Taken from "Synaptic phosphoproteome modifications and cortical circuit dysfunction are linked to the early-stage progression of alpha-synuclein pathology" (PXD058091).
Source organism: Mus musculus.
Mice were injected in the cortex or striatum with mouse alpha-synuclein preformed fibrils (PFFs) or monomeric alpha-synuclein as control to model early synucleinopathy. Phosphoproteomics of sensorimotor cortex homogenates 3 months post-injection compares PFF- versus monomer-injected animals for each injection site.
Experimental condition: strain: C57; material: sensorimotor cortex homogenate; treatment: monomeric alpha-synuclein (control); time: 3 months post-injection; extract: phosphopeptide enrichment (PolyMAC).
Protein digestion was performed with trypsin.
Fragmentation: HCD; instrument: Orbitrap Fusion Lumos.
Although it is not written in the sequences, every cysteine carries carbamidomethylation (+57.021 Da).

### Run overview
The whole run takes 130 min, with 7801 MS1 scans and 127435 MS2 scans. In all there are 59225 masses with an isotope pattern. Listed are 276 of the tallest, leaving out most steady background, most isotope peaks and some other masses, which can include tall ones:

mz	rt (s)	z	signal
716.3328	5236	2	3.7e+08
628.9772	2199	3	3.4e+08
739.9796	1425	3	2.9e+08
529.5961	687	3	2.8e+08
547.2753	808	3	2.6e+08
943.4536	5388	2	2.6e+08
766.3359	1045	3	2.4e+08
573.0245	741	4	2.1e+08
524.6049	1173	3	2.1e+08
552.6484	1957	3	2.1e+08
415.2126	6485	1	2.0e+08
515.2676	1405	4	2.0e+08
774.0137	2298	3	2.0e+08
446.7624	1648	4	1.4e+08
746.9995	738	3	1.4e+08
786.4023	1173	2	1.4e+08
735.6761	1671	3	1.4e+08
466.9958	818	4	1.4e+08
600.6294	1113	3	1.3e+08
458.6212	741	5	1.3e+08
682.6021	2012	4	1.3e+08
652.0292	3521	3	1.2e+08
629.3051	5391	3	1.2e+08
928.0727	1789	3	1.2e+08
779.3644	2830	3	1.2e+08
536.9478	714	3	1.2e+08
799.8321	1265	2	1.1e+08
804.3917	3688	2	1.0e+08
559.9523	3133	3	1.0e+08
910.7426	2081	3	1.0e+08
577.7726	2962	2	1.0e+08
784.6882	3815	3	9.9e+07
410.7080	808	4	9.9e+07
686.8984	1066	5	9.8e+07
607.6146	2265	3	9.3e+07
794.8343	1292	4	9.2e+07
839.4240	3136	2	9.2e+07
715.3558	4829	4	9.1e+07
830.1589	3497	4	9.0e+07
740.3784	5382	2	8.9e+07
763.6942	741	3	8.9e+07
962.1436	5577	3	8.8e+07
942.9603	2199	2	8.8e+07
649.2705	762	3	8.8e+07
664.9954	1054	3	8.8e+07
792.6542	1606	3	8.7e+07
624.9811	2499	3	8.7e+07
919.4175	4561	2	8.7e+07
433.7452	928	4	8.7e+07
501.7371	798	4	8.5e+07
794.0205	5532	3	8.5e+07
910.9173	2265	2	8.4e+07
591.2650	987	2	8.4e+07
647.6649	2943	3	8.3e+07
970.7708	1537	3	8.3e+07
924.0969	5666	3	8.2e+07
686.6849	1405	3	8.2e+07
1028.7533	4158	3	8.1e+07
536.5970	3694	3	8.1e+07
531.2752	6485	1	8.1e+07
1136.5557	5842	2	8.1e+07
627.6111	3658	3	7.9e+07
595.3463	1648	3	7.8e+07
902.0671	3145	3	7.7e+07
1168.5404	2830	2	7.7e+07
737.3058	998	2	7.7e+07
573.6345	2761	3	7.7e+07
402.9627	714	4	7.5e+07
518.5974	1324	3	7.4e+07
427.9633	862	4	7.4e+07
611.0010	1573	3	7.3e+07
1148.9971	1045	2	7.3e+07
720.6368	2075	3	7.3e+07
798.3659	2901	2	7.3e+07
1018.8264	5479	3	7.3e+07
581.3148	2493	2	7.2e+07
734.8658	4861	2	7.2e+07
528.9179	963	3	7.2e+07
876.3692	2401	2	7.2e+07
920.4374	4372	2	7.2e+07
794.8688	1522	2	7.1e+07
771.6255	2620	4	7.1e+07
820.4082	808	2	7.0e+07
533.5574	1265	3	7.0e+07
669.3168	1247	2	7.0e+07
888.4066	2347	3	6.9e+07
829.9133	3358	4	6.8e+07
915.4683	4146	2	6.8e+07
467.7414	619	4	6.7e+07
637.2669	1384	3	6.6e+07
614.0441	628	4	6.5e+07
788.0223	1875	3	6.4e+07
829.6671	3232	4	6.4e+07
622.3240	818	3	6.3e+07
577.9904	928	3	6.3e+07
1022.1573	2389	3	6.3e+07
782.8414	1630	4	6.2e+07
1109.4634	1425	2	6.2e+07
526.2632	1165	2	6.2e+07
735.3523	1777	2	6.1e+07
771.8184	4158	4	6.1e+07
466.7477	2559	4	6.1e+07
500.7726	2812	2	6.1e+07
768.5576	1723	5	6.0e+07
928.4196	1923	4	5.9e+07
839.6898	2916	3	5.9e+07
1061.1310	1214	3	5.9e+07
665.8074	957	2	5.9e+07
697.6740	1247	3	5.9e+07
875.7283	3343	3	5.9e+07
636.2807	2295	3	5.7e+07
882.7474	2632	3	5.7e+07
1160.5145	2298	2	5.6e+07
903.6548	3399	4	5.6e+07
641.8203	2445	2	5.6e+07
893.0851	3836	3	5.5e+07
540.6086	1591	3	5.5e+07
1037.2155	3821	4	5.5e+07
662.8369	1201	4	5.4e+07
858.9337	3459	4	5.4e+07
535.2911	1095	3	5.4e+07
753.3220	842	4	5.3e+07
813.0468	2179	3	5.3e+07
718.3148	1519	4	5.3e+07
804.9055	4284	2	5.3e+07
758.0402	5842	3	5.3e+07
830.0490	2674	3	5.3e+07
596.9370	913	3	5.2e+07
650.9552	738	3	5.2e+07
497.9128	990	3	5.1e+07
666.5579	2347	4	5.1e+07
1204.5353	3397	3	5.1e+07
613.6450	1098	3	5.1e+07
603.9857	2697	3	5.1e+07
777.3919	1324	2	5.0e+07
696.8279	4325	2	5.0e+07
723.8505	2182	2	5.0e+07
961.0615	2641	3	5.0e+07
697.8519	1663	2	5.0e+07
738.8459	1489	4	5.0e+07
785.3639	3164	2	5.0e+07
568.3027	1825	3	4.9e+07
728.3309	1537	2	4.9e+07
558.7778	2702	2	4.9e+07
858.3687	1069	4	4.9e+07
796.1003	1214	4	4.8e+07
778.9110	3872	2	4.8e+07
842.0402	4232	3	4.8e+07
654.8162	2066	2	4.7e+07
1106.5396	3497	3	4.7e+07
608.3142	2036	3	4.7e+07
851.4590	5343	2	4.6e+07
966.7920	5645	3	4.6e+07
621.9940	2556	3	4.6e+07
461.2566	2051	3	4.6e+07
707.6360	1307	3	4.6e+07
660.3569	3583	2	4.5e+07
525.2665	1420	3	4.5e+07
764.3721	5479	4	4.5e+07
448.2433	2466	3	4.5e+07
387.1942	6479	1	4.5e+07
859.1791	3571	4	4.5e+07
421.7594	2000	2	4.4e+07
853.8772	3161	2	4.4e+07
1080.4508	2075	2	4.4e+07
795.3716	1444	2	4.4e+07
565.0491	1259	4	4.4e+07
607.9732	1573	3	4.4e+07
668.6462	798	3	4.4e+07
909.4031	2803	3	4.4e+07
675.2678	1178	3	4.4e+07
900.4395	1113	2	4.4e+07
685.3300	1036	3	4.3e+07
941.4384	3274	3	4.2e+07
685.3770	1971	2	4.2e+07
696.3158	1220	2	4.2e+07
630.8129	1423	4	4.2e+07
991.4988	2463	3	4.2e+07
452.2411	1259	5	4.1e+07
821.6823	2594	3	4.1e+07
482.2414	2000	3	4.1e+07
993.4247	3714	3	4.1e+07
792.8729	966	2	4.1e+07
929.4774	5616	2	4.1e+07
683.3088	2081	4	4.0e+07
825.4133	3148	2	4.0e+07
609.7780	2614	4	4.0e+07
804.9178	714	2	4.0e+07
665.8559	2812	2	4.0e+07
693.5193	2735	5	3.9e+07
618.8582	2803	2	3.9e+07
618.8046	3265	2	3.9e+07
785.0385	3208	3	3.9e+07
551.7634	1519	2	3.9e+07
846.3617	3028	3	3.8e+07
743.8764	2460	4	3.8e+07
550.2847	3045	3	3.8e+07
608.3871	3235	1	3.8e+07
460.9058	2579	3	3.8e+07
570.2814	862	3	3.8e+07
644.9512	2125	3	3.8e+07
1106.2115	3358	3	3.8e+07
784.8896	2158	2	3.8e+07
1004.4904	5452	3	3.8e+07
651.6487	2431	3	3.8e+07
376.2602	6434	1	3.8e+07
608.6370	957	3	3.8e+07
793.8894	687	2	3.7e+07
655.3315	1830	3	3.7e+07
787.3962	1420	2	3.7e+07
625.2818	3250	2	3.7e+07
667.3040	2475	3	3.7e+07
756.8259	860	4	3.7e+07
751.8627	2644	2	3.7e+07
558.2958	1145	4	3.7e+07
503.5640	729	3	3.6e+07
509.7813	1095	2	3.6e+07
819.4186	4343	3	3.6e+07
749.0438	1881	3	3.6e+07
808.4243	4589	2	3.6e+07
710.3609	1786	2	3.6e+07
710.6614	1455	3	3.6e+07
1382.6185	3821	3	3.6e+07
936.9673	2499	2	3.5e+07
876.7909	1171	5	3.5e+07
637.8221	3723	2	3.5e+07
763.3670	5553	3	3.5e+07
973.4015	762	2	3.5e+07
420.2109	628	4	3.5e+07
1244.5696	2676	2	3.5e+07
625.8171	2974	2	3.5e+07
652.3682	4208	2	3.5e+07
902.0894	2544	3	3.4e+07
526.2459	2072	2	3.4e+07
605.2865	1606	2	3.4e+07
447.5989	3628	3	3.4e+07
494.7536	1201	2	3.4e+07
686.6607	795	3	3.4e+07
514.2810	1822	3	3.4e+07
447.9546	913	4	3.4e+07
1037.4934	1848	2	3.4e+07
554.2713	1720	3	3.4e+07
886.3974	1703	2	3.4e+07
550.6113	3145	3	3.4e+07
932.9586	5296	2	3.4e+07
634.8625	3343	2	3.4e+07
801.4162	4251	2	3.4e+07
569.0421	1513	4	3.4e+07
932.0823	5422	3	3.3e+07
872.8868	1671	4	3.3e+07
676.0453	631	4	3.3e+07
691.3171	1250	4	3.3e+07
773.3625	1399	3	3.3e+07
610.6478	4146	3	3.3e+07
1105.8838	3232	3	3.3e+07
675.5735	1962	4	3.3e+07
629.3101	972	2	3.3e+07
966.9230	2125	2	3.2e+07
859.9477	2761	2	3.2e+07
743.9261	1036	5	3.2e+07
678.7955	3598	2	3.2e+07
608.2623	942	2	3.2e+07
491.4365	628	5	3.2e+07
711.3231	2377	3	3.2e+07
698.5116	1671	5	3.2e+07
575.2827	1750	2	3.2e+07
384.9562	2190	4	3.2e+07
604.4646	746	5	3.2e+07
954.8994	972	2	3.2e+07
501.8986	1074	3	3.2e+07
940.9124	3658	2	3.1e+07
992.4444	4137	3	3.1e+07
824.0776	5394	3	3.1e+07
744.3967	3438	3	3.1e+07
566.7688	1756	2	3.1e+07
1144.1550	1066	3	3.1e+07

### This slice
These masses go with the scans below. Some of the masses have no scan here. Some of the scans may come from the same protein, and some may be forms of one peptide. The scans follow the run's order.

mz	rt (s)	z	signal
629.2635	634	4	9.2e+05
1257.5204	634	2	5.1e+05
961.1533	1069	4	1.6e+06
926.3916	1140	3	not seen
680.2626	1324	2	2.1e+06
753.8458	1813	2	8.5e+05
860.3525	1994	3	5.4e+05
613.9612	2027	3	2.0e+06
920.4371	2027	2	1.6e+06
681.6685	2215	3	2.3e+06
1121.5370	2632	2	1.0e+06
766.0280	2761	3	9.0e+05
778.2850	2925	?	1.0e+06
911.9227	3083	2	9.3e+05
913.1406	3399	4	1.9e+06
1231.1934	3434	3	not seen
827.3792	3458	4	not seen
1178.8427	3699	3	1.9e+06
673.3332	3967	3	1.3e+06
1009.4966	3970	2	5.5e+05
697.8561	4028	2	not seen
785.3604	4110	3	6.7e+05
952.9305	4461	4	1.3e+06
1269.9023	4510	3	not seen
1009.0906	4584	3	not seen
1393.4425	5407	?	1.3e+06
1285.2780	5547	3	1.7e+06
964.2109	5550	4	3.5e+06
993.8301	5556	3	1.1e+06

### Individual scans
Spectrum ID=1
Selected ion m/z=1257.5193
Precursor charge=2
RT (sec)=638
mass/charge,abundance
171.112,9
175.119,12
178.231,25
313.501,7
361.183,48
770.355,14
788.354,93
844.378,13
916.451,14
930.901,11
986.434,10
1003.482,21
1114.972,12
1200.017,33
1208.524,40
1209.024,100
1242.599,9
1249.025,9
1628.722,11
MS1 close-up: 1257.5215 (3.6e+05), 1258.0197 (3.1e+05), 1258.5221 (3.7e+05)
Shortlist:
- AVEEQGDDQDS(ph)EKSKPAGSDGER - good, 85%
Protein: Heterogeneous nuclear ribonucleoprotein U-like protein 2 (Hnrnpul2, Q00PI9)
Fragment ions: 1209.024 = precursor-H3PO4++ M+1, 788.354 = y8, 361.183 = y3, 1208.524 = precursor-H3PO4++, 1003.482 = y10, 916.451 = y9, 844.378 = y16-H3PO4++, 175.119 = y1, 1242.599 = y12-H2O, 171.112 = b2

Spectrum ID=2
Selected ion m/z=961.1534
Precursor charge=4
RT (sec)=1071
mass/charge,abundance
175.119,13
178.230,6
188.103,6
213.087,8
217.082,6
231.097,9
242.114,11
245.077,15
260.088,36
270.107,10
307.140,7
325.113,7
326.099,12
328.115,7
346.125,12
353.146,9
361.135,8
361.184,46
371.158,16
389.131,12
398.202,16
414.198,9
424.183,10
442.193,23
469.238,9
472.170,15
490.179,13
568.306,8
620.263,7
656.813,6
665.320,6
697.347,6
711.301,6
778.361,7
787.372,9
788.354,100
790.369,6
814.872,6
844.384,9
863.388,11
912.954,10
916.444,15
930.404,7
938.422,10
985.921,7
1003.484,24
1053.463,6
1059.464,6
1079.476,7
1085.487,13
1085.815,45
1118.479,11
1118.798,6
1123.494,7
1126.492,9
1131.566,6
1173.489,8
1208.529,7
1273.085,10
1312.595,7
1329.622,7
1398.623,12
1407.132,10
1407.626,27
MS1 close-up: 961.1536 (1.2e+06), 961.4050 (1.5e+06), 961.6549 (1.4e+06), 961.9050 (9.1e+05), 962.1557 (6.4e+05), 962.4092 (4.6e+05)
Relative to scan 1, the neutral mass is about 1327.56 Da heavier. Shared peaks include that scan's y1, y3, y8, y9 and y10.
Shortlist:
- SGDETPGSEAPGDKAVEEQGDDQDS(ph)EKSKPAGSDGER - good, 90%
Protein: Heterogeneous nuclear ribonucleoprotein U-like protein 2 (Hnrnpul2, Q00PI9)
Fragment ions: 788.354 = y8, 361.184 = y3, 260.088 = b3, 1407.626 = y27-H3PO4++ M+1, 1003.484 = y10, 442.193 = internal PGSEA, 371.158 = internal PGSE, 398.202 = internal PGDK, 472.170 = b5-H2O, 245.077 = internal DE, 916.444 = y9, 175.119 = y1, 490.179 = b5, 346.125 = internal DET, 389.131 = b4, 242.114 = internal PGS, 270.107 = internal PGD, 1407.132 = y27-H3PO4++, 844.384 = y16-H3PO4++, 469.238 = internal PGDKA, 231.097 = internal ET, 213.087 = internal ET-H2O, 568.306 = internal PGDKAV, 361.135 = a4, 328.115 = internal DET-H2O, 620.263 = y6, 930.404 = y18-H3PO4++, 1208.529 = y23-H3PO4++, 1131.566 = y11, 665.320 = y13-H3PO4++, 217.082 = internal SE

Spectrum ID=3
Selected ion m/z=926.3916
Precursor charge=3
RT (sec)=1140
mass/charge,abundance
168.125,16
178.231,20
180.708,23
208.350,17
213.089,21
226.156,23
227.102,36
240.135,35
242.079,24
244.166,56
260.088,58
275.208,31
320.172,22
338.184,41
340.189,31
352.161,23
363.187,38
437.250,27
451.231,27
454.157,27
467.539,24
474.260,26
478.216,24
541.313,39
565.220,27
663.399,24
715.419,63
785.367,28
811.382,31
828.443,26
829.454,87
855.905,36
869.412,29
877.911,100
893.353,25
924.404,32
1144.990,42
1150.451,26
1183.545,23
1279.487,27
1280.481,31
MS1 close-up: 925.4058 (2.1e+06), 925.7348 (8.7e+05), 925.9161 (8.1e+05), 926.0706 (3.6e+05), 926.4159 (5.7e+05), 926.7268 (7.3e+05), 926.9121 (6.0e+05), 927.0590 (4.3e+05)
Shortlist:
- SGDETPGSEAPGDKAVEEQGDDQDSEK - tentative, 60%
Protein: Heterogeneous nuclear ribonucleoprotein U-like protein 2 (Hnrnpul2, Q00PI9), if the peptide is right
Fragment ions: 260.088 = b3, 363.187 = y3, 1280.481 = y11 M+1, 1279.487 = y11, 1150.451 = y10, 893.353 = y8, 478.216 = y4, 242.079 = b3-H2O

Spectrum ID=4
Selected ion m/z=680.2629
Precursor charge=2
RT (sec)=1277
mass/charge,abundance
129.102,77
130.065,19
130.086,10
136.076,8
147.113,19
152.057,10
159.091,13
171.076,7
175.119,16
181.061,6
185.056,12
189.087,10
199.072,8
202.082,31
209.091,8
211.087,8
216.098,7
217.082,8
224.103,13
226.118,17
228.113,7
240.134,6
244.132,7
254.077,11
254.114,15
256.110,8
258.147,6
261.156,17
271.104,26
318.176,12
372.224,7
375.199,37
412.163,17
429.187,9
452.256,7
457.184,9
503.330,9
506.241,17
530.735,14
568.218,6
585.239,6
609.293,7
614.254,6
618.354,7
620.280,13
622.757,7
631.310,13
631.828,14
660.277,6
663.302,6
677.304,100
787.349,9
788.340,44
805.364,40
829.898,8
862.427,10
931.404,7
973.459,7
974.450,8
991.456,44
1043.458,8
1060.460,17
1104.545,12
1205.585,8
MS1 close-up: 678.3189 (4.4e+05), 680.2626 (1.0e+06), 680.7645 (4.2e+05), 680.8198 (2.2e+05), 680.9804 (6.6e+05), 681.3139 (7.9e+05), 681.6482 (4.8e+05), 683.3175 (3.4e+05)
Shortlist:
- SNS(ph)WQGNMGGNK - firm, 99%
Protein: Disintegrin and metalloproteinase domain-containing protein 22 (Adam22, Q9R1V6)
Fragment ions: 677.304 = y7, 129.102 = y1-H2O, 788.340 = y8-NH3, 805.364 = y8, 375.199 = y4, 202.082 = b2, 271.104 = b3-H3PO4, 147.113 = y1, 1060.460 = y10-H3PO4, 261.156 = y2, 506.241 = y5, 530.735 = y10-H3PO4++, 620.280 = y6, 159.091 = W immonium, 185.056 = b2-NH3, 318.176 = y3, 130.086 = y1-NH3, 457.184 = b4-H3PO4, 244.132 = y2-NH3, 585.239 = b5-H3PO4, 660.277 = y7-NH3

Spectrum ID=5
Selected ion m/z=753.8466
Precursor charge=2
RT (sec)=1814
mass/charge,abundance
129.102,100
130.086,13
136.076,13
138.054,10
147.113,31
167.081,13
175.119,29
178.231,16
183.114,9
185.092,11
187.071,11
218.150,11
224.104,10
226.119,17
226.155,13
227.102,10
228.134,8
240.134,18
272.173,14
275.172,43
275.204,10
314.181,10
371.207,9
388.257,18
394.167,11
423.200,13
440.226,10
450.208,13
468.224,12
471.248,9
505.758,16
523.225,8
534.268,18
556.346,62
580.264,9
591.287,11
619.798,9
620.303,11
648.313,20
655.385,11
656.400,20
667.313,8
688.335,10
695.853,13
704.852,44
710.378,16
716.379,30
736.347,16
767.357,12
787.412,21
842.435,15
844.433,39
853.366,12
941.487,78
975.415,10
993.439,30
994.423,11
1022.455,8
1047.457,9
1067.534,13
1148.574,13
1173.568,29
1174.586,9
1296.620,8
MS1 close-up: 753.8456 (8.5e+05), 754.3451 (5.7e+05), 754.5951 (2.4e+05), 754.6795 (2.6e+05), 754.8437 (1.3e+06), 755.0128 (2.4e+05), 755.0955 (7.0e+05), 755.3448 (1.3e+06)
Shortlist:
- LGGGGGS(ph)PGACPALGAK - firm, 99%
Protein: Reticulon-3 (Rtn3, Q9ES97)
Fragment ions: 129.102 = y1-H2O, 941.487 = y10, 556.346 = y6, 704.852 = precursor-H3PO4++, 275.172 = y3, 844.433 = y9, 147.113 = y1, 716.379 = y7, 787.412 = y8, 648.313 = y16-H3PO4++, 534.268 = y12-H3PO4++, 388.257 = y4, 226.119 = internal PGA, 505.758 = y11-H3PO4++, 1067.534 = y12-H3PO4, 130.086 = y1-NH3, 468.224 = b7-H3PO4, 853.366 = b11-H3PO4, 620.303 = y15-H3PO4++ M+1, 218.150 = y2, 591.287 = y14-H3PO4++, 471.248 = y10++, 619.798 = y15-H3PO4++, 228.134 = b3

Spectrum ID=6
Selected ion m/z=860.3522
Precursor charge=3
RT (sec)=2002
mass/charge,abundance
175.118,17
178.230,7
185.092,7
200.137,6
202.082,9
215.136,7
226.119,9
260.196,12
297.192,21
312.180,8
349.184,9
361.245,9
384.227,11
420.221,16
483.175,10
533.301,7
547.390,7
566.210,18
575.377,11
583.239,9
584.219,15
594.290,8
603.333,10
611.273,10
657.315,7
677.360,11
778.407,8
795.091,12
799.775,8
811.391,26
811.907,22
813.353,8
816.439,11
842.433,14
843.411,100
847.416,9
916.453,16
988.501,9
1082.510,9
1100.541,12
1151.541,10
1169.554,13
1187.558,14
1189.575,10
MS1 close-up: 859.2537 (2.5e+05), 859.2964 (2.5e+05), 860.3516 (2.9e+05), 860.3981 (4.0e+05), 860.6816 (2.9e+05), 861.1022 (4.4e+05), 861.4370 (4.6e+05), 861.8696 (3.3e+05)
Shortlist:
- SNS(ph)T(ph)ETLSPAKSPSSS(ph)TGSIASSR - speculative, 10%
- SNS(ph)TET(ph)LSPAKSPSSS(ph)TGSIASSR - speculative, 10%
- SNS(ph)T(ph)ETLSPAKS(ph)PSSSTGSIASSR - speculative, 10%
- SNS(ph)TET(ph)LSPAKS(ph)PSSSTGSIASSR - speculative, 10%
Localization is not certain.
Protein: Disintegrin and metalloproteinase domain-containing protein 22 (Adam22, Q9R1V6), if the peptide is right
Fragment ions (top candidate): 175.118 = y1, 420.221 = y4, 677.360 = y7, 202.082 = b2, 349.184 = y3, 778.407 = y8, 533.301 = y5

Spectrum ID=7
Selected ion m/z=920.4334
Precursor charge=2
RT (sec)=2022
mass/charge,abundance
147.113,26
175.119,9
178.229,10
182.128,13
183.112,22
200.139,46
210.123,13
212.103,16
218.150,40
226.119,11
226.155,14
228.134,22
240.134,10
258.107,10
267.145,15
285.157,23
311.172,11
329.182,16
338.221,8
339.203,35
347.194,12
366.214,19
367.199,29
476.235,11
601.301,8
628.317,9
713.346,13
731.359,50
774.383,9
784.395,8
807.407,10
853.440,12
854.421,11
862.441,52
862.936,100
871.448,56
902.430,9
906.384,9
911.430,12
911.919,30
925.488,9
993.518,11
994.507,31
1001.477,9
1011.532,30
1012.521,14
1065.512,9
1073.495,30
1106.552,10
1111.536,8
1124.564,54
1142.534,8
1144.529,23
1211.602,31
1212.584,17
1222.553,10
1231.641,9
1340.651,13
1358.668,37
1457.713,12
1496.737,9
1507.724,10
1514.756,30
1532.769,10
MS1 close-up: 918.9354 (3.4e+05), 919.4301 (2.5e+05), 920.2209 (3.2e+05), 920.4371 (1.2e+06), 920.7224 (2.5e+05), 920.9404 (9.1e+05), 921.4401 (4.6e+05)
Shortlist:
- QVGVFSPARS(ph)PGTEEAK - firm, 98%
Protein: [F-actin]-monooxygenase MICAL3 (Mical3, Q8CJ19)
Fragment ions: 871.448 = precursor-H3PO4++, 1124.564 = y11-H3PO4, 731.359 = y7, 200.139 = a2, 218.150 = y2, 1358.668 = y13-H3PO4, 1211.602 = y12-H3PO4, 1011.532 = b10-H3PO4, 1514.756 = y15-H3PO4, 911.919 = precursor-NH3++, 367.199 = b4-NH3, 147.113 = y1, 285.157 = b3, 228.134 = b2, 366.214 = b4-H2O, 329.182 = y3-H2O, 267.145 = b3-H2O, 713.346 = y7-H2O, 210.123 = b2-H2O, 911.430 = precursor-H2O++, 347.194 = y3, 476.235 = y4, 1222.553 = y11, 925.488 = b9-NH3, 601.301 = b6-NH3

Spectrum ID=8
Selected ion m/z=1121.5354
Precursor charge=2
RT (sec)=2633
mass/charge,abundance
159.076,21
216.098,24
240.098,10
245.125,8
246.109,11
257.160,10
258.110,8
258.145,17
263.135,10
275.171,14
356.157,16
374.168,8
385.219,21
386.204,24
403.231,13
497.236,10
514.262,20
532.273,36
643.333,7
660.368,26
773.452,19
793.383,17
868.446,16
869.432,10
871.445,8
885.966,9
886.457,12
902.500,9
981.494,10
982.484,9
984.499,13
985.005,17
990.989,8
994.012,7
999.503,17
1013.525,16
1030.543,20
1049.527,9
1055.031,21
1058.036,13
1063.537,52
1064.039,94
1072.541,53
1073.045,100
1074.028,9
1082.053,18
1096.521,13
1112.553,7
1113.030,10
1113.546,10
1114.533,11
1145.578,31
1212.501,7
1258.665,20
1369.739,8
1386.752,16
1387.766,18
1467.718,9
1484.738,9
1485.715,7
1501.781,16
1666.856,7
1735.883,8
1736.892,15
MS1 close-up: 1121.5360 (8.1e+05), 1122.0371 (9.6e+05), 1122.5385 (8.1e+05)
Shortlist:
- SASQS(ph)SLDKLDQELKEQQK - fair, 65%
- SASQSS(ph)LDKLDQELKEQQK - speculative, 30%
Localization is not certain.
Protein: C-Jun-amino-terminal kinase-interacting protein 4 (Spag9, Q58A65)
Fragment ions (top candidate): 1073.045 = precursor-H3PO4++ M+1, 1072.541 = precursor-H3PO4++, 532.273 = y4, 1145.578 = y9, 660.368 = y5, 216.098 = internal SQ, 386.204 = y3-NH3, 385.219 = y3-H2O, 159.076 = b2, 1258.665 = y10, 514.262 = y4-H2O, 1030.543 = y8, 773.452 = y6, 1387.766 = y11 M+1, 999.503 = b10-H3PO4, 258.145 = y2-NH3, 1386.752 = y11, 1013.525 = y8-NH3, 1501.781 = y12, 356.157 = b4-H2O, 275.171 = y2, 403.231 = y3, 1114.533 = b11-H3PO4, 246.109 = b3, 240.098 = internal QE-H2O, 1113.030 = precursor-NH3++, 257.160 = y2-H2O, 902.500 = y7, 885.966 = y15-H3PO4++, 374.168 = b4, 258.110 = internal QE, 1369.739 = y11-NH3

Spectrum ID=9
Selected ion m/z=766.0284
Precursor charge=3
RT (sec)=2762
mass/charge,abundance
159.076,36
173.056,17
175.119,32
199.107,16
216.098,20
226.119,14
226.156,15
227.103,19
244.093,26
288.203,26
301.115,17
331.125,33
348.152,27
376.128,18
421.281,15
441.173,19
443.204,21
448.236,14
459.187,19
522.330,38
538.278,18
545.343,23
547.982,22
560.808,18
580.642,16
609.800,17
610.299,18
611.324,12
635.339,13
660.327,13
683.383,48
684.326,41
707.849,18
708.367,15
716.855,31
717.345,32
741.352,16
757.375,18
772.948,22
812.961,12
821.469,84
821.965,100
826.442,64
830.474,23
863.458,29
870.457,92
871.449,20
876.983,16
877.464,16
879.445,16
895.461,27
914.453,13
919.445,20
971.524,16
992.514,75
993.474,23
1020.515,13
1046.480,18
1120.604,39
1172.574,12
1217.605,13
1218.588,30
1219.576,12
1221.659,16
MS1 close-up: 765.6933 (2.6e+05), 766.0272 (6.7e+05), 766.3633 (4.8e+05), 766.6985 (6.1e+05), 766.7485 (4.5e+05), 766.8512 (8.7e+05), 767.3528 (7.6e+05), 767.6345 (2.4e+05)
Shortlist:
- SAGDQPPLLTPKS(ph)PS(ph)DKELR - firm, 98%
Protein: [F-actin]-monooxygenase MICAL3 (Mical3, Q8CJ19)
Fragment ions: 870.457 = y15-H3PO4++, 826.442 = y7-H3PO4, 522.330 = internal PPLLT, 159.076 = b2, 331.125 = b4, 175.119 = y1, 1218.588 = y10-H3PO4, 288.203 = y2, 244.093 = internal AGD, 545.343 = y4, 216.098 = b3, 919.445 = y15++, 441.173 = b5-H2O, 459.187 = b5, 610.299 = y10-H3PO4++ M+1, 301.115 = internal GDQ, 609.800 = y10-H3PO4++, 421.281 = internal PPLL, 1020.515 = y18-H3PO4++, 660.327 = y11-H3PO4++

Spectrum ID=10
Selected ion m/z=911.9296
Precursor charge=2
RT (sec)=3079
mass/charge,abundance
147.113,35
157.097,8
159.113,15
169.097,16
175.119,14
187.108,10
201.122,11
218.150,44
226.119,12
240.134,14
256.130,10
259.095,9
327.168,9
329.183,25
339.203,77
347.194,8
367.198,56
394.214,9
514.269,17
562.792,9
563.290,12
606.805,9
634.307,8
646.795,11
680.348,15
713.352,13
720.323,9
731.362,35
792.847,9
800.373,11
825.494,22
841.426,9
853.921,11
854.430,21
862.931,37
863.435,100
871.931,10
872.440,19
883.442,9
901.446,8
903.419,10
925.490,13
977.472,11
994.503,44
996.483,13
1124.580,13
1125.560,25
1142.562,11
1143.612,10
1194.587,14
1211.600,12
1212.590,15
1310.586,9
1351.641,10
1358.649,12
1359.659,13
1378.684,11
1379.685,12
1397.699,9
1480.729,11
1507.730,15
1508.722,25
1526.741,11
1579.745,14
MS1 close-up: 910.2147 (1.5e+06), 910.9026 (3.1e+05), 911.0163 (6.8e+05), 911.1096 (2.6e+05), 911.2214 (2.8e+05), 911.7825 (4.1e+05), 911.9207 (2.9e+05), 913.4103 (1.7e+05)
Relative to scan 7, this peptide measures about 17.01 Da lighter. The peaks in common include that scan's y1, y2, y3 and y7.
Shortlist:
- (pyro)-QVGVFSPARS(ph)PGTEEAK - good, 90%
Protein: [F-actin]-monooxygenase MICAL3 (Mical3, Q8CJ19)
Fragment ions: 339.203 = a4, 367.198 = b4, 994.503 = b10-H3PO4, 218.150 = y2, 862.931 = precursor-H3PO4++, 147.113 = y1, 731.362 = y7, 329.183 = y3-H2O, 1508.722 = b15-H3PO4 M+1, 514.269 = b5, 169.097 = internal PA, 1507.730 = b15-H3PO4, 680.348 = b7-H2O, 240.134 = a3, 1124.580 = y11-H3PO4, 925.490 = b9, 713.352 = y7-H2O, 563.290 = y11-H3PO4++ M+1, 1379.685 = b14-H3PO4 M+1, 1211.600 = y12-H3PO4, 201.122 = y2-NH3, 1378.684 = b14-H3PO4, 800.373 = y8-H3PO4, 256.130 = internal SPA, 903.419 = precursor-NH3++, 562.792 = y11-H3PO4++, 720.323 = y13-NH3++, 259.095 = internal EE, 634.307 = y6, 347.194 = y3, 157.097 = internal VG

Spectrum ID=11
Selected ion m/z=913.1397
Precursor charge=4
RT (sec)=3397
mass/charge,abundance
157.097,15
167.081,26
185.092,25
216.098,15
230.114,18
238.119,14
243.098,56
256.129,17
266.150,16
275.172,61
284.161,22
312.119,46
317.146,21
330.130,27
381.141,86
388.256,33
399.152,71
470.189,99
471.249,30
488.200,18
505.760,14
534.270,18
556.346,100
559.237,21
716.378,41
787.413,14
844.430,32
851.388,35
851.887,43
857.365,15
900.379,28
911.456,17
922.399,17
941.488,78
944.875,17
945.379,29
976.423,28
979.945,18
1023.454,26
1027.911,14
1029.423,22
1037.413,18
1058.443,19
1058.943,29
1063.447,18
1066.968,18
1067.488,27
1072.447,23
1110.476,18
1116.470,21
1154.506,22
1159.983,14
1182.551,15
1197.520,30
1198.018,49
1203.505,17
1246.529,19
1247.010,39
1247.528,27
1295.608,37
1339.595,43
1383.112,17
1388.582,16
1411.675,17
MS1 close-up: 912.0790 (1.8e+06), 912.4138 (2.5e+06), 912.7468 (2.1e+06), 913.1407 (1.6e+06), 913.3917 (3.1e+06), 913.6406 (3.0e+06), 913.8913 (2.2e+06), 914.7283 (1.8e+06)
Against scan 5, this peptide measures about 2142.85 Da heavier. Recurring here: scan 5's y3, y4, y6, y7, y8, y9, y10 and y10++.
Shortlist:
- AESSAATQS(ph)PSVSSSSSGAEPSALGGGGGS(ph)PGACPALGAK - tentative, 55%
- AESSAAT(ph)QSPSVSSSSSGAEPSALGGGGGS(ph)PGACPALGAK - speculative, 5%
- AESS(ph)AATQSPSVSSSSSGAEPSALGGGGGS(ph)PGACPALGAK - speculative, 5%
- AESSAATQSPS(ph)VSSSSSGAEPSALGGGGGS(ph)PGACPALGAK - speculative, 5%
Localization is not certain.
Protein: Reticulon-3 (Rtn3, Q9ES97), if the peptide is right
Fragment ions (top candidate): 556.346 = y6, 941.488 = y10, 275.172 = y3, 716.378 = y7, 1295.608 = y16-H3PO4, 388.256 = y4, 844.430 = y9, 471.249 = y10++, 284.161 = internal PSV, 317.146 = internal SSAA, 230.114 = internal SAA, 534.270 = y12-H3PO4++, 256.129 = internal PSA, 266.150 = internal PSV-H2O, 216.098 = internal SGA, 505.760 = y11-H3PO4++, 787.413 = y8, 238.119 = internal PSA-H2O

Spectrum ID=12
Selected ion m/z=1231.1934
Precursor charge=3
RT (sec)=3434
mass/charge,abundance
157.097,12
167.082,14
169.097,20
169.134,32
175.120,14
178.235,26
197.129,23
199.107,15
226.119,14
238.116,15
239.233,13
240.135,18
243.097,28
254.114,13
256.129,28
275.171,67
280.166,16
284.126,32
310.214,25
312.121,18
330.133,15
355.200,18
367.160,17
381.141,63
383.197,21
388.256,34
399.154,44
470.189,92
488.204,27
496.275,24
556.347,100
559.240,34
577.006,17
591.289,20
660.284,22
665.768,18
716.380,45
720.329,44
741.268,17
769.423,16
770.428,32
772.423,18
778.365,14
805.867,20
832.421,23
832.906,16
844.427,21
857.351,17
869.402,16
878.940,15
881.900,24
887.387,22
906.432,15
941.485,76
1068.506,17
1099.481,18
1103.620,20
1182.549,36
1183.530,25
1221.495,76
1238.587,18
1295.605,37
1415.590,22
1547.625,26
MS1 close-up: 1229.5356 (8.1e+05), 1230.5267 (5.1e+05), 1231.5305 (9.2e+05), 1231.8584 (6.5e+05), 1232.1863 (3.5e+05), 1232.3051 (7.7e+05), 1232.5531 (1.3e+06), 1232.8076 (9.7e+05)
Compared with scan 5, this peptide measures about 2184.88 Da heavier. Recurring here: scan 5's y3, y4, y6, y7, y9 and y10.
Shortlist:
- (ac)-AESSAATQS(ph)PSVSSSSSGAEPSALGGGGGS(ph)PGACPALGAK - fair, 80%
Protein: Reticulon-3 (Rtn3, Q9ES97), if the peptide is right
Fragment ions: 556.347 = y6, 470.189 = b5-H2O, 941.485 = y10, 275.171 = y3, 716.380 = y7, 399.154 = b4-H2O, 1295.605 = y16-H3PO4, 559.240 = b6, 388.256 = y4, 256.129 = internal PSA, 243.097 = b2, 488.204 = b5, 832.421 = y20-H3PO4++, 660.284 = b7, 844.427 = y9, 591.289 = y14-H3PO4++, 169.097 = internal PA, 1238.587 = y15-H3PO4, 312.121 = b3-H2O, 857.351 = b9-H3PO4, 330.133 = b3, 226.119 = internal PGA

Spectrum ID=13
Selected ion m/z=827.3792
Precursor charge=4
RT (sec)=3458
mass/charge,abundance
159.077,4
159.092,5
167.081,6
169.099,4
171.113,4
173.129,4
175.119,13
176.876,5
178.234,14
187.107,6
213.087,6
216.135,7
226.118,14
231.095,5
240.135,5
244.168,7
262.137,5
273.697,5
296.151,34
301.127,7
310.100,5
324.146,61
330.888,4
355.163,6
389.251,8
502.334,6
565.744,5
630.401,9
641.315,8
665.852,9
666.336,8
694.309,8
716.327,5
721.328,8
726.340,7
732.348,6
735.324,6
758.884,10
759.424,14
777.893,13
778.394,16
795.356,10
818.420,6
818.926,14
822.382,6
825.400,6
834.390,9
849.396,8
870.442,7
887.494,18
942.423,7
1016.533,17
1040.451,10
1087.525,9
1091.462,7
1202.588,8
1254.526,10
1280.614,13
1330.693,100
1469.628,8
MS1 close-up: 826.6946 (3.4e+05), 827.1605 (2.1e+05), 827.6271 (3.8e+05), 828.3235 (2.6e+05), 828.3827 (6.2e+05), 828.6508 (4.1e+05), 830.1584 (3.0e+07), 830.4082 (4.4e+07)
Shortlist:
- SKYSEDSRETTGGAPTMS(ph)PDLEQEQLTIR - good, 85%
Protein: Reticulon-3 (Rtn3, Q9ES97)
Fragment ions: 887.494 = y7, 1016.533 = y8, 226.118 = internal GAP, 759.424 = y6, 175.119 = y1, 1040.451 = b20-H3PO4++, 630.401 = y5, 834.390 = b16++, 1469.628 = b14, 389.251 = y3, 216.135 = b2, 870.442 = y15-H3PO4++, 735.324 = b14++, 502.334 = y4

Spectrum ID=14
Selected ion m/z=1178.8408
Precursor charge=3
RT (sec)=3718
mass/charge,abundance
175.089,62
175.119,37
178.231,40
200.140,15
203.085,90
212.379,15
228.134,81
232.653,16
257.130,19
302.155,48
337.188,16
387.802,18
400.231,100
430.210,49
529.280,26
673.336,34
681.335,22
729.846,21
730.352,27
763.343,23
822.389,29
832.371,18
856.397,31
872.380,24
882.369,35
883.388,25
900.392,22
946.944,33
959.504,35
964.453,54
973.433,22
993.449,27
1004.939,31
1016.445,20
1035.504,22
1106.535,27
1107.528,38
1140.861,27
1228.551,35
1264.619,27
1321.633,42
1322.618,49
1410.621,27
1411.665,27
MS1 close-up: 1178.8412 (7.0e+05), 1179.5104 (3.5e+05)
Shortlist:
- AMVQVSDQTMHSIPTS(ph)PSHGSAAAYQGFS(ph)PQR selected as M+1 - tentative, 40%
- AMVQVSDQTMHS(ph)IPTSPSHGSAAAYQGFS(ph)PQR selected as M+1 - speculative, 15%
- AMVQVSDQTMHSIPTSPS(ph)HGSAAAYQGFS(ph)PQR selected as M+1 - speculative, 15%
- AMVQVSDQTMHSIPT(ph)SPSHGSAAAYQGFS(ph)PQR selected as M+1 - speculative, 10%
Localization is not certain.
Protein: Pleckstrin homology domain containing, family A member 5 (Plekha5, E9Q6H8)
Fragment ions (top candidate): 400.231 = y3, 203.085 = b2, 228.134 = internal VQ, 175.089 = a2, 964.453 = y8-H3PO4, 430.210 = b4, 302.155 = b3, 1321.633 = y13-H3PO4, 175.119 = y1, 1228.551 = b11, 673.336 = y6-H3PO4, 1106.535 = y10-H3PO4, 1410.621 = b27++, 730.352 = y14-H3PO4++ M+1, 1264.619 = y12-H3PO4, 529.280 = b5, 1035.504 = y9-H3PO4, 729.846 = y14-H3PO4++, 200.140 = internal VQ-CO

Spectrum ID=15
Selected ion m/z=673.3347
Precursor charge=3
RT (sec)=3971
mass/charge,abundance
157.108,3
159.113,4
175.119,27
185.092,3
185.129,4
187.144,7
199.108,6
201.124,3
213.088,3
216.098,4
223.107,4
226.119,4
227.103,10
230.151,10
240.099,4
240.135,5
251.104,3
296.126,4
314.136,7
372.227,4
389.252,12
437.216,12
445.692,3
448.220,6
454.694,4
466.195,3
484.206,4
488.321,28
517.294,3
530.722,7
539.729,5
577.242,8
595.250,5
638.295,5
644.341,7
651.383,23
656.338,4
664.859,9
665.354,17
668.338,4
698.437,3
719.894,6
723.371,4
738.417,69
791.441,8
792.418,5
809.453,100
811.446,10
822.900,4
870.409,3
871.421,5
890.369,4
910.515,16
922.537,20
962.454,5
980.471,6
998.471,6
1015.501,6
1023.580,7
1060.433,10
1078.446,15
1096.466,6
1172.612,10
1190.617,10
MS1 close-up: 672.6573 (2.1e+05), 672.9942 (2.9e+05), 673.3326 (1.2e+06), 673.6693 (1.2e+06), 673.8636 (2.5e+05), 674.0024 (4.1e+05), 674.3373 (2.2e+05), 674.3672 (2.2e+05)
Shortlist:
- TKS(ph)PTPESSTIASYVTLR - good, 85%
- TKSPT(ph)PESSTIASYVTLR - speculative, 10%
Localization is not certain.
Protein: Pleckstrin homology domain containing, family A member 5 (Plekha5, E9Q6H8)
Fragment ions (top candidate): 809.453 = y7, 738.417 = y6, 488.321 = y4, 175.119 = y1, 651.383 = y5, 922.537 = y8, 1078.446 = b10-H2O, 389.252 = y3, 230.151 = b2, 227.103 = internal PE, 791.441 = y7-H2O, 577.242 = b5-H2O, 314.136 = internal PES, 1023.580 = y9, 199.108 = internal PT, 1096.466 = b10, 595.250 = b5, 539.729 = b10-H2O++, 723.371 = b7-H3PO4, 296.126 = internal PES-H2O, 185.129 = internal IA, 890.369 = b8-H2O, 223.107 = internal SY-CO, 454.694 = b8++, 372.227 = y3-NH3, 201.124 = internal VT, 251.104 = internal SY, 445.692 = b8-H2O++, 157.108 = y1-H2O

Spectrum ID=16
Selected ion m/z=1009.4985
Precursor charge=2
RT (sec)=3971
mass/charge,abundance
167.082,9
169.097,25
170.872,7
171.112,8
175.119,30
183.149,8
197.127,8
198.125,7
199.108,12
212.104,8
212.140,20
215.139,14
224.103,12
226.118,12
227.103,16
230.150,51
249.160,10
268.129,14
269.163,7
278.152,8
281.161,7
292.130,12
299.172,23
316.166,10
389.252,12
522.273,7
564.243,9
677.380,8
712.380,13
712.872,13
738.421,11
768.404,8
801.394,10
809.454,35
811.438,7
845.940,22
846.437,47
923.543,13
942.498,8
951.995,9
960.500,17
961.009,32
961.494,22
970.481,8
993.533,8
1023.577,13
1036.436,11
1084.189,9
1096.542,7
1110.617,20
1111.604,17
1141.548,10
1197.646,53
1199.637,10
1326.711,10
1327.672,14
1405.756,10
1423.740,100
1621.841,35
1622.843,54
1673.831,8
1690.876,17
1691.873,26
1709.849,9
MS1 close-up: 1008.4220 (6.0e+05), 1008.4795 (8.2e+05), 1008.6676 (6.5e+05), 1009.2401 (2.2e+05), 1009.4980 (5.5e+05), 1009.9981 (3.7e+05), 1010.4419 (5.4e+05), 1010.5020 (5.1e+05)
Same neutral mass as scan 15, in a different charge state and at about the same time. Shared peaks include scan 15's b2, y1, y3, y6, y7 and y9.
Shortlist:
- TKS(ph)PTPESSTIASYVTLR - firm, 99%
Protein: Pleckstrin homology domain containing, family A member 5 (Plekha5, E9Q6H8)
Fragment ions: 1423.740 = y13, 1622.843 = y15 M+1, 1197.646 = y11, 230.150 = b2, 1621.841 = y15, 809.454 = y7, 961.009 = precursor-H3PO4++ M+1, 175.119 = y1, 1691.873 = y16-H3PO4 M+1, 299.172 = b3-H3PO4, 845.940 = y16-H3PO4++, 1110.617 = y10, 212.140 = b2-H2O, 960.500 = precursor-H3PO4++, 1690.876 = y16-H3PO4, 227.103 = internal PE, 215.139 = internal TI, 1023.577 = y9, 712.380 = y13++, 389.252 = y3, 199.108 = internal PT, 738.421 = y6, 1326.711 = y12, 1405.756 = y13-H2O, 171.112 = internal PT-CO, 197.127 = internal TI-H2O, 811.438 = y15++

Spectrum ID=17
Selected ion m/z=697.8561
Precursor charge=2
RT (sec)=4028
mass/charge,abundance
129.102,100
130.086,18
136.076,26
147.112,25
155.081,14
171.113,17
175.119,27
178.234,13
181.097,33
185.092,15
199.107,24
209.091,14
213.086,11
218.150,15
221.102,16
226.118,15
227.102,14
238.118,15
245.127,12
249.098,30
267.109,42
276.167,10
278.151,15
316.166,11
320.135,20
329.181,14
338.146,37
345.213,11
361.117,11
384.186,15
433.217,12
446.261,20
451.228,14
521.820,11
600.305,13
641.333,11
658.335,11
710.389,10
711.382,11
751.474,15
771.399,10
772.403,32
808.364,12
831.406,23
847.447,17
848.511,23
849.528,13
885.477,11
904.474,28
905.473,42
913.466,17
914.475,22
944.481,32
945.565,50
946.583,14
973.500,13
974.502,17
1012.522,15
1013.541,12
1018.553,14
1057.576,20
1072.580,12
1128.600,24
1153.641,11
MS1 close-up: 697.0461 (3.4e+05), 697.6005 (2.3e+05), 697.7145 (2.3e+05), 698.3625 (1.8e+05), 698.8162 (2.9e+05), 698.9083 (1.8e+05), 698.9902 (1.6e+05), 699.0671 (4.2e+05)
Shortlist:
- EHALLAY(ph)TLGVK - good, 90%
Protein: Elongation factor 1-alpha 2 (Eef1a2, P62631) (or a close relative)
Fragment ions: 129.102 = y1-H2O, 267.109 = b2, 338.146 = b3, 944.481 = y8, 249.098 = b2-H2O, 136.076 = Y immonium, 147.112 = y1, 1128.600 = y10, 831.406 = y7, 320.135 = b3-H2O, 1057.576 = y9, 130.086 = y1-NH3, 451.228 = b4, 433.217 = b4-H2O
Probably co-isolated: ELKESAPFAVIGSNTVVEAK/3 at m/z 697.05, with 218.150 = y2, 446.261 = y4, 658.335 = b6, 847.447 = y8, 904.474 = y9, 973.500 = b9

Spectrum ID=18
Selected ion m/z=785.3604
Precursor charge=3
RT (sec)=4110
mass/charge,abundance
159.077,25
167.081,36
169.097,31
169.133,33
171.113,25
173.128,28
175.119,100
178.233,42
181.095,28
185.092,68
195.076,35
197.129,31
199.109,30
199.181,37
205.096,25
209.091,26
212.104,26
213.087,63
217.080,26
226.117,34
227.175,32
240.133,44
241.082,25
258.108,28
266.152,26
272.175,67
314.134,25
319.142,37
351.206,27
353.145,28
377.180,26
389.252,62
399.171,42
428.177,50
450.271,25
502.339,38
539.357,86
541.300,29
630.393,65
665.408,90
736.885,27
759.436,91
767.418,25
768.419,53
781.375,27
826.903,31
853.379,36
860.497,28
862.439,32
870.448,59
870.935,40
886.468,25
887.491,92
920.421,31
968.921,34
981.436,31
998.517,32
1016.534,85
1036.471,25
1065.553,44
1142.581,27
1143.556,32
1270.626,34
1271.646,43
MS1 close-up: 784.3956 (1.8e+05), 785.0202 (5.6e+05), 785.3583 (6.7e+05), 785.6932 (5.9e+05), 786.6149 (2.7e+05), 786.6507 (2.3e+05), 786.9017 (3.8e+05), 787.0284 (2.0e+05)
Relative to scan 13, the neutral mass is about 952.43 Da lighter. Shared peaks include that scan's y1, y3, y4, y5, y6, y7 and y8.
Shortlist:
- ETTGGAPTMS(ph)PDLEQEQLTIR - fair, 75%
- ETTGGAPT(ph)MSPDLEQEQLTIR - speculative, 10%
Localization is not certain.
Protein: Reticulon-3 (Rtn3, Q9ES97)
Fragment ions (top candidate): 175.119 = y1, 887.491 = y7, 759.436 = y6, 1016.534 = y8, 630.393 = y5, 213.087 = b2-H2O, 389.252 = y3, 428.177 = b5-H2O, 502.339 = y4, 226.117 = internal GAP, 998.517 = y8-H2O, 314.134 = b3-H2O

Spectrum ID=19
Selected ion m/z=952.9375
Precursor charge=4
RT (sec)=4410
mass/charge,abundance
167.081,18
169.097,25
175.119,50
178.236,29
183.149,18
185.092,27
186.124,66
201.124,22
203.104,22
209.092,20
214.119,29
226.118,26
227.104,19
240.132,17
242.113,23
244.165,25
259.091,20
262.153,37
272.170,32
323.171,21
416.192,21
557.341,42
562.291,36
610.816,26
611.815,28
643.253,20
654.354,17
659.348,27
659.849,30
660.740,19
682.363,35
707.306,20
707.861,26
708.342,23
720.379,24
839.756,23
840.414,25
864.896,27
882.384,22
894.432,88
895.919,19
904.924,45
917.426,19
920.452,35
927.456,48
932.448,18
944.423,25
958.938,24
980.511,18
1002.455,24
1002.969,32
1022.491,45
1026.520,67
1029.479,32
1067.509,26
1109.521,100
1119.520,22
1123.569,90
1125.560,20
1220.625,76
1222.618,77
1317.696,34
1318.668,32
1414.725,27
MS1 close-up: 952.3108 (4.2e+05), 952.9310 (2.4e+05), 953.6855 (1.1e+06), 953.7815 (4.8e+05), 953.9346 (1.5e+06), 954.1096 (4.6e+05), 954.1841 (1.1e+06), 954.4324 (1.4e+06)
Shortlist: no reliable match

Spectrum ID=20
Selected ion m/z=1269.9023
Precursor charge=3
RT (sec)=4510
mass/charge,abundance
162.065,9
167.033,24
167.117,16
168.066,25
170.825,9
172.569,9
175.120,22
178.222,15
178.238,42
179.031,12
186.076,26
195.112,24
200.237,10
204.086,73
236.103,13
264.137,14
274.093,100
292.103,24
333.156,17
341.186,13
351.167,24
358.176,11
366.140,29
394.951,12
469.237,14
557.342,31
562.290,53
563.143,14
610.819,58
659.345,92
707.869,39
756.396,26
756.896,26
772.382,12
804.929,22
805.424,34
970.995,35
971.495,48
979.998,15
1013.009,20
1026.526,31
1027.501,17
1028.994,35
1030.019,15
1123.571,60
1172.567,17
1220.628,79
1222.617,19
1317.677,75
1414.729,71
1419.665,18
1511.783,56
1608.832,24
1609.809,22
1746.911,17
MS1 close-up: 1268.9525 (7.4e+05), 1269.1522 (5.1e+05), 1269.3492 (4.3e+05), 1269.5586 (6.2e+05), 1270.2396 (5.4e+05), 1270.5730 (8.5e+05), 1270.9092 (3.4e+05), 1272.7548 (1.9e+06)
Shortlist:
- T(ph)LGSQSFNTSDSTMLTPPSS(ph)PPPPPPPNEEPATLR - speculative, 30%
- TLGS(ph)QSFNTSDSTMLTPPSS(ph)PPPPPPPNEEPATLR - speculative, 15%
- T(ph)LGSQSFNTSDSTMLTPPS(ph)SPPPPPPPNEEPATLR - speculative, 5%
- TLGSQSFNTS(ph)DSTMLTPPSS(ph)PPPPPPPNEEPATLR - speculative, 5%
Localization is not certain.
Protein: [F-actin]-monooxygenase MICAL3 (Mical3, Q8CJ19), if the peptide is right
Fragment ions (top candidate): 659.345 = y12++, 1220.628 = y11, 1317.677 = y12, 1414.729 = y13, 1123.571 = y10, 610.819 = y11++, 1511.783 = y14, 562.290 = y10++, 707.869 = y13++, 1028.994 = y19++, 805.424 = y15++ M+1, 557.342 = y5, 1026.526 = y9, 756.896 = y14++ M+1, 756.396 = y14++, 195.112 = internal PP, 1608.832 = y15, 804.929 = y15++, 175.120 = y1, 167.117 = internal PP-CO, 979.998 = y19-H3PO4++, 469.237 = b5-H3PO4, 341.186 = b4-H3PO4

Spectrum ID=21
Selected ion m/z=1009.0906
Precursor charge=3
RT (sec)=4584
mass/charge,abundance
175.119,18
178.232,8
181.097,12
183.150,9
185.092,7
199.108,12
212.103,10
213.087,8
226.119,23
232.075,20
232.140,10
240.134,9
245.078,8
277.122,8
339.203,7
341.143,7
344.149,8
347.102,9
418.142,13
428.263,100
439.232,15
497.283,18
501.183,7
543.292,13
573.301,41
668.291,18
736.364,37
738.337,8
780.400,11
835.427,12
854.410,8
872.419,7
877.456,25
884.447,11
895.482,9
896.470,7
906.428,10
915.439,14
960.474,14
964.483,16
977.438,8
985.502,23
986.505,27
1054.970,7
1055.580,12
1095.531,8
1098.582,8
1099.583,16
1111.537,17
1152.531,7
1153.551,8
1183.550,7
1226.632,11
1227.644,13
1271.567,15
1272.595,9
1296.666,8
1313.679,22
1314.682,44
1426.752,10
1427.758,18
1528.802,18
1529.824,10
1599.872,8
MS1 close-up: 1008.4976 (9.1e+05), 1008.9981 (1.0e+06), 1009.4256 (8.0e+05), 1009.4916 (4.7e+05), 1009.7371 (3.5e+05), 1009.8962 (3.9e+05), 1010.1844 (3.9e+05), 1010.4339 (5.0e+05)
Shortlist:
- TACPTITNDPDCQS(ph)LCFEVYPETAR - tentative, 40%
- T(ph)ACPTITNDPDCQSLCFEVYPETAR - speculative, 30%
- TACPT(ph)ITNDPDCQSLCFEVYPETAR - speculative, 10%
- TACPTIT(ph)NDPDCQSLCFEVYPETAR - speculative, 5%
Localization is not certain.
Protein: Isoform 2 of Sodium/potassium/calcium exchanger 2 (Slc24a2, Q8BUN9-2) (or a close relative)
Fragment ions (top candidate): 573.301 = y5, 736.364 = y6, 175.119 = y1, 1111.537 = y9, 964.483 = y8, 1271.567 = y10, 835.427 = y7, 977.438 = y16-H3PO4++
Probably co-isolated: ACADATLSQITNNIDPVGR/2 at m/z 1008.50, with 232.075 = b2, 232.140 = y2, 418.142 = b4, 428.263 = y4, 543.292 = y5, 985.502 = y9, 1313.679 = y12

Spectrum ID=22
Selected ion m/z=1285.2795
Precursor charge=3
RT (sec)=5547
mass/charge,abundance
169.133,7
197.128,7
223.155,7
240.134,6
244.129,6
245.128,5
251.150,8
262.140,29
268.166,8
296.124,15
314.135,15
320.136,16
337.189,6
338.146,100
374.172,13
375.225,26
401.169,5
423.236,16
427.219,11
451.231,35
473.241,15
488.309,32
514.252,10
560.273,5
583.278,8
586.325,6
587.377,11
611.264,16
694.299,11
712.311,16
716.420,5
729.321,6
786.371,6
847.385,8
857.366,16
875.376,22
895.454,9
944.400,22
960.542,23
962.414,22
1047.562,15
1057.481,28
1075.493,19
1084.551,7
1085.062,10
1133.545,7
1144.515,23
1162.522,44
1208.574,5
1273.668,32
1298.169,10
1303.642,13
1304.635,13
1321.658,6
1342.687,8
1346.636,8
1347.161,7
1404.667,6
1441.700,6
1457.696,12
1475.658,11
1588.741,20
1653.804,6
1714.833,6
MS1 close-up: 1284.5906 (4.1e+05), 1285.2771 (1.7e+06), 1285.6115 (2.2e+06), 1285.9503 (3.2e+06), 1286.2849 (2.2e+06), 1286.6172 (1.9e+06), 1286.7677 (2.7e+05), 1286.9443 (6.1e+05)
Shortlist:
- AEHICTYSLSPSELPVASVEKDS(ph)PESPFEVIIDK - good, 95%
Protein: Reticulon-3 (Rtn3, Q9ES97)
Fragment ions: 338.146 = b3, 1162.522 = b10, 451.231 = b4, 1273.668 = y11, 488.309 = y4, 262.140 = y2, 1057.481 = b9-H2O, 375.225 = y3, 960.542 = y8, 1144.515 = b10-H2O, 875.376 = b7, 962.414 = b8, 944.400 = b8-H2O, 1588.741 = b14, 1075.493 = b9, 857.366 = b7-H2O, 320.136 = b3-H2O, 611.264 = b5, 712.311 = b6, 423.236 = a4, 473.241 = internal PFEV, 314.135 = internal PSE, 296.124 = internal PSE-H2O, 374.172 = internal PFE, 1475.658 = b13, 587.377 = y5, 427.219 = internal PSEL, 694.299 = b6-H2O, 1342.687 = y12-H3PO4, 251.150 = internal HI, 268.166 = internal PVA, 223.155 = internal HI-CO, 197.128 = internal PV, 1084.551 = y20-H3PO4++, 169.133 = internal PV-CO, 1133.545 = y20++, 586.325 = internal PFEVI, 244.129 = y2-H2O, 729.321 = b13-H2O++, 245.128 = internal PF, 401.169 = internal SPSE, 716.420 = y6

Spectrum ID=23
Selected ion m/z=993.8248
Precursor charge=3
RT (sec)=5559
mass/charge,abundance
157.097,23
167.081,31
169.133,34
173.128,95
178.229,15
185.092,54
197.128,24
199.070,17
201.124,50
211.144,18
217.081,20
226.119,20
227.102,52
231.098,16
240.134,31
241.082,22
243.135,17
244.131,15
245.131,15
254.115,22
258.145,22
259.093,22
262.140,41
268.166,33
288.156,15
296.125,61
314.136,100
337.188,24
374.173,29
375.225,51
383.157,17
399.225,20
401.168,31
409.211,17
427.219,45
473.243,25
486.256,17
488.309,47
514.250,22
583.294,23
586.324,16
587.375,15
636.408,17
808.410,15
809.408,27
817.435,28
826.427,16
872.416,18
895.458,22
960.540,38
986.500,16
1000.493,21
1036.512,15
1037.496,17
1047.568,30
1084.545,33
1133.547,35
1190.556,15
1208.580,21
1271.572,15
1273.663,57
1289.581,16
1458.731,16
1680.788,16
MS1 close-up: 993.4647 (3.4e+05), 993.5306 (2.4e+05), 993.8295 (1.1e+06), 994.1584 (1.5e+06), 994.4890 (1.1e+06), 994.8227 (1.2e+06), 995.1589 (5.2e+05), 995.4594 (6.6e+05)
Relative to scan 22, the neutral mass is about 874.36 Da lighter. Recurring here: scan 22's y2, y3, y4, y5, y8, y11 and y20++. Moved by the same mass: scan 22's b9 to 201.124 (b2 here), b10 to 288.156 (b3 here).
Shortlist:
- SLSPSELPVASVEKDS(ph)PESPFEVIIDK - fair, 80%
- SLSPSELPVAS(ph)VEKDSPESPFEVIIDK - speculative, 10%
Localization is not certain.
Protein: Reticulon-3 (Rtn3, Q9ES97)
Fragment ions (top candidate): 314.136 = internal PSE, 173.128 = a2, 296.125 = internal PSE-H2O, 1273.663 = y11, 375.225 = y3, 201.124 = b2, 488.309 = y4, 427.219 = internal PSEL, 262.140 = y2, 960.540 = y8, 1133.547 = y20++, 268.166 = internal PVA, 240.134 = internal VAS-H2O, 401.168 = internal SPSE, 1047.568 = y9, 374.173 = internal PFE, 473.243 = internal PFEV, 258.145 = internal VAS, 986.500 = y18-H3PO4++, 586.324 = internal PFEVI, 288.156 = b3, 244.131 = y2-H2O, 587.375 = y5

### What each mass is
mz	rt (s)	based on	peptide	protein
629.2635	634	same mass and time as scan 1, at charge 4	AVEEQGDDQDS(ph)EKSKPAGSDGER	Hnrnpul2
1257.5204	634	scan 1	AVEEQGDDQDS(ph)EKSKPAGSDGER	Hnrnpul2
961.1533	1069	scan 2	SGDETPGSEAPGDKAVEEQGDDQDS(ph)EKSKPAGSDGER	Hnrnpul2
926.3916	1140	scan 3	SGDETPGSEAPGDKAVEEQGDDQDSEK (uncertain)	Hnrnpul2, if the peptide is right
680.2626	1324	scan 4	SNS(ph)WQGNMGGNK	Adam22
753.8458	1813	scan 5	LGGGGGS(ph)PGACPALGAK	Rtn3
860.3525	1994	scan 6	SNS(ph)T(ph)ETLSPAKSPSSS(ph)TGSIASSR (only a guess)	Adam22, if the peptide is right
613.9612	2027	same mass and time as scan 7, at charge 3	QVGVFSPARS(ph)PGTEEAK	Mical3
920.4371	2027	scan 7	QVGVFSPARS(ph)PGTEEAK	Mical3
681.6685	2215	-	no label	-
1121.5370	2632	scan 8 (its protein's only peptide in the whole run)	SASQS(ph)SLDKLDQELKEQQK (site uncertain)	Spag9 (rests on one peptide)
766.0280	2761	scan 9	SAGDQPPLLTPKS(ph)PS(ph)DKELR	Mical3
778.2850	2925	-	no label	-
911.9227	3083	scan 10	(pyro)-QVGVFSPARS(ph)PGTEEAK	Mical3
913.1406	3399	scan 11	AESSAATQS(ph)PSVSSSSSGAEPSALGGGGGS(ph)PGACPALGAK (uncertain)	Rtn3, if the peptide is right
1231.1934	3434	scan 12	(ac)-AESSAATQS(ph)PSVSSSSSGAEPSALGGGGGS(ph)PGACPALGAK (uncertain)	Rtn3, if the peptide is right
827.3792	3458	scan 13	SKYSEDSRETTGGAPTMS(ph)PDLEQEQLTIR	Rtn3
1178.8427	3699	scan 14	AMVQVSDQTMHSIPTS(ph)PSHGSAAAYQGFS(ph)PQR selected as M+1 (site uncertain)	Plekha5
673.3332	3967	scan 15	TKS(ph)PTPESSTIASYVTLR (site uncertain)	Plekha5
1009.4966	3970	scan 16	TKS(ph)PTPESSTIASYVTLR	Plekha5
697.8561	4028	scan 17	EHALLAY(ph)TLGVK	Eef1a2 (or a close relative)
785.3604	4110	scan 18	ETTGGAPTMS(ph)PDLEQEQLTIR (site uncertain)	Rtn3
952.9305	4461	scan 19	no label	-
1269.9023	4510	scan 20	T(ph)LGSQSFNTSDSTMLTPPSS(ph)PPPPPPPNEEPATLR (only a guess)	Mical3, if the peptide is right
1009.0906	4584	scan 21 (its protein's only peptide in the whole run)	TACPTITNDPDCQS(ph)LCFEVYPETAR (site uncertain)	Slc24a2 (or a close relative) (rests on one peptide)
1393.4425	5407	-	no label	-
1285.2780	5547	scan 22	AEHICTYSLSPSELPVASVEKDS(ph)PESPFEVIIDK	Rtn3
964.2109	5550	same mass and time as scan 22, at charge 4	AEHICTYSLSPSELPVASVEKDS(ph)PESPFEVIIDK	Rtn3
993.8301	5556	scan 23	SLSPSELPVASVEKDS(ph)PESPFEVIIDK (site uncertain)	Rtn3

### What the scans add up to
- Scans 1 and 2: 2 peptides of Heterogeneous nuclear ribonucleoprotein U-like protein 2 (Hnrnpul2, Q00PI9). These scans cover residues 159-195 of its 745 residues. Scan 3 may belong here too.
- Scans 5, 13, 18, 22 and 23: 5 peptides of Reticulon-3 (Rtn3, Q9ES97). These scans cover residues 25-41, 208-241 and 656-684 of its 964 residues. Scans 11 and 12 may belong here too.
- Scans 7, 9 and 10: 2 peptides of [F-actin]-monooxygenase MICAL3 (Mical3, Q8CJ19). These scans cover residues 1162-1178 and 1392-1411 of its 1993 residues. Scan 20 may belong here too.
- Scans 14, 15 and 16: 2 peptides of Pleckstrin homology domain containing, family A member 5 (Plekha5, E9Q6H8). These scans cover residues 535-566 and 1018-1035 of its 1269 residues.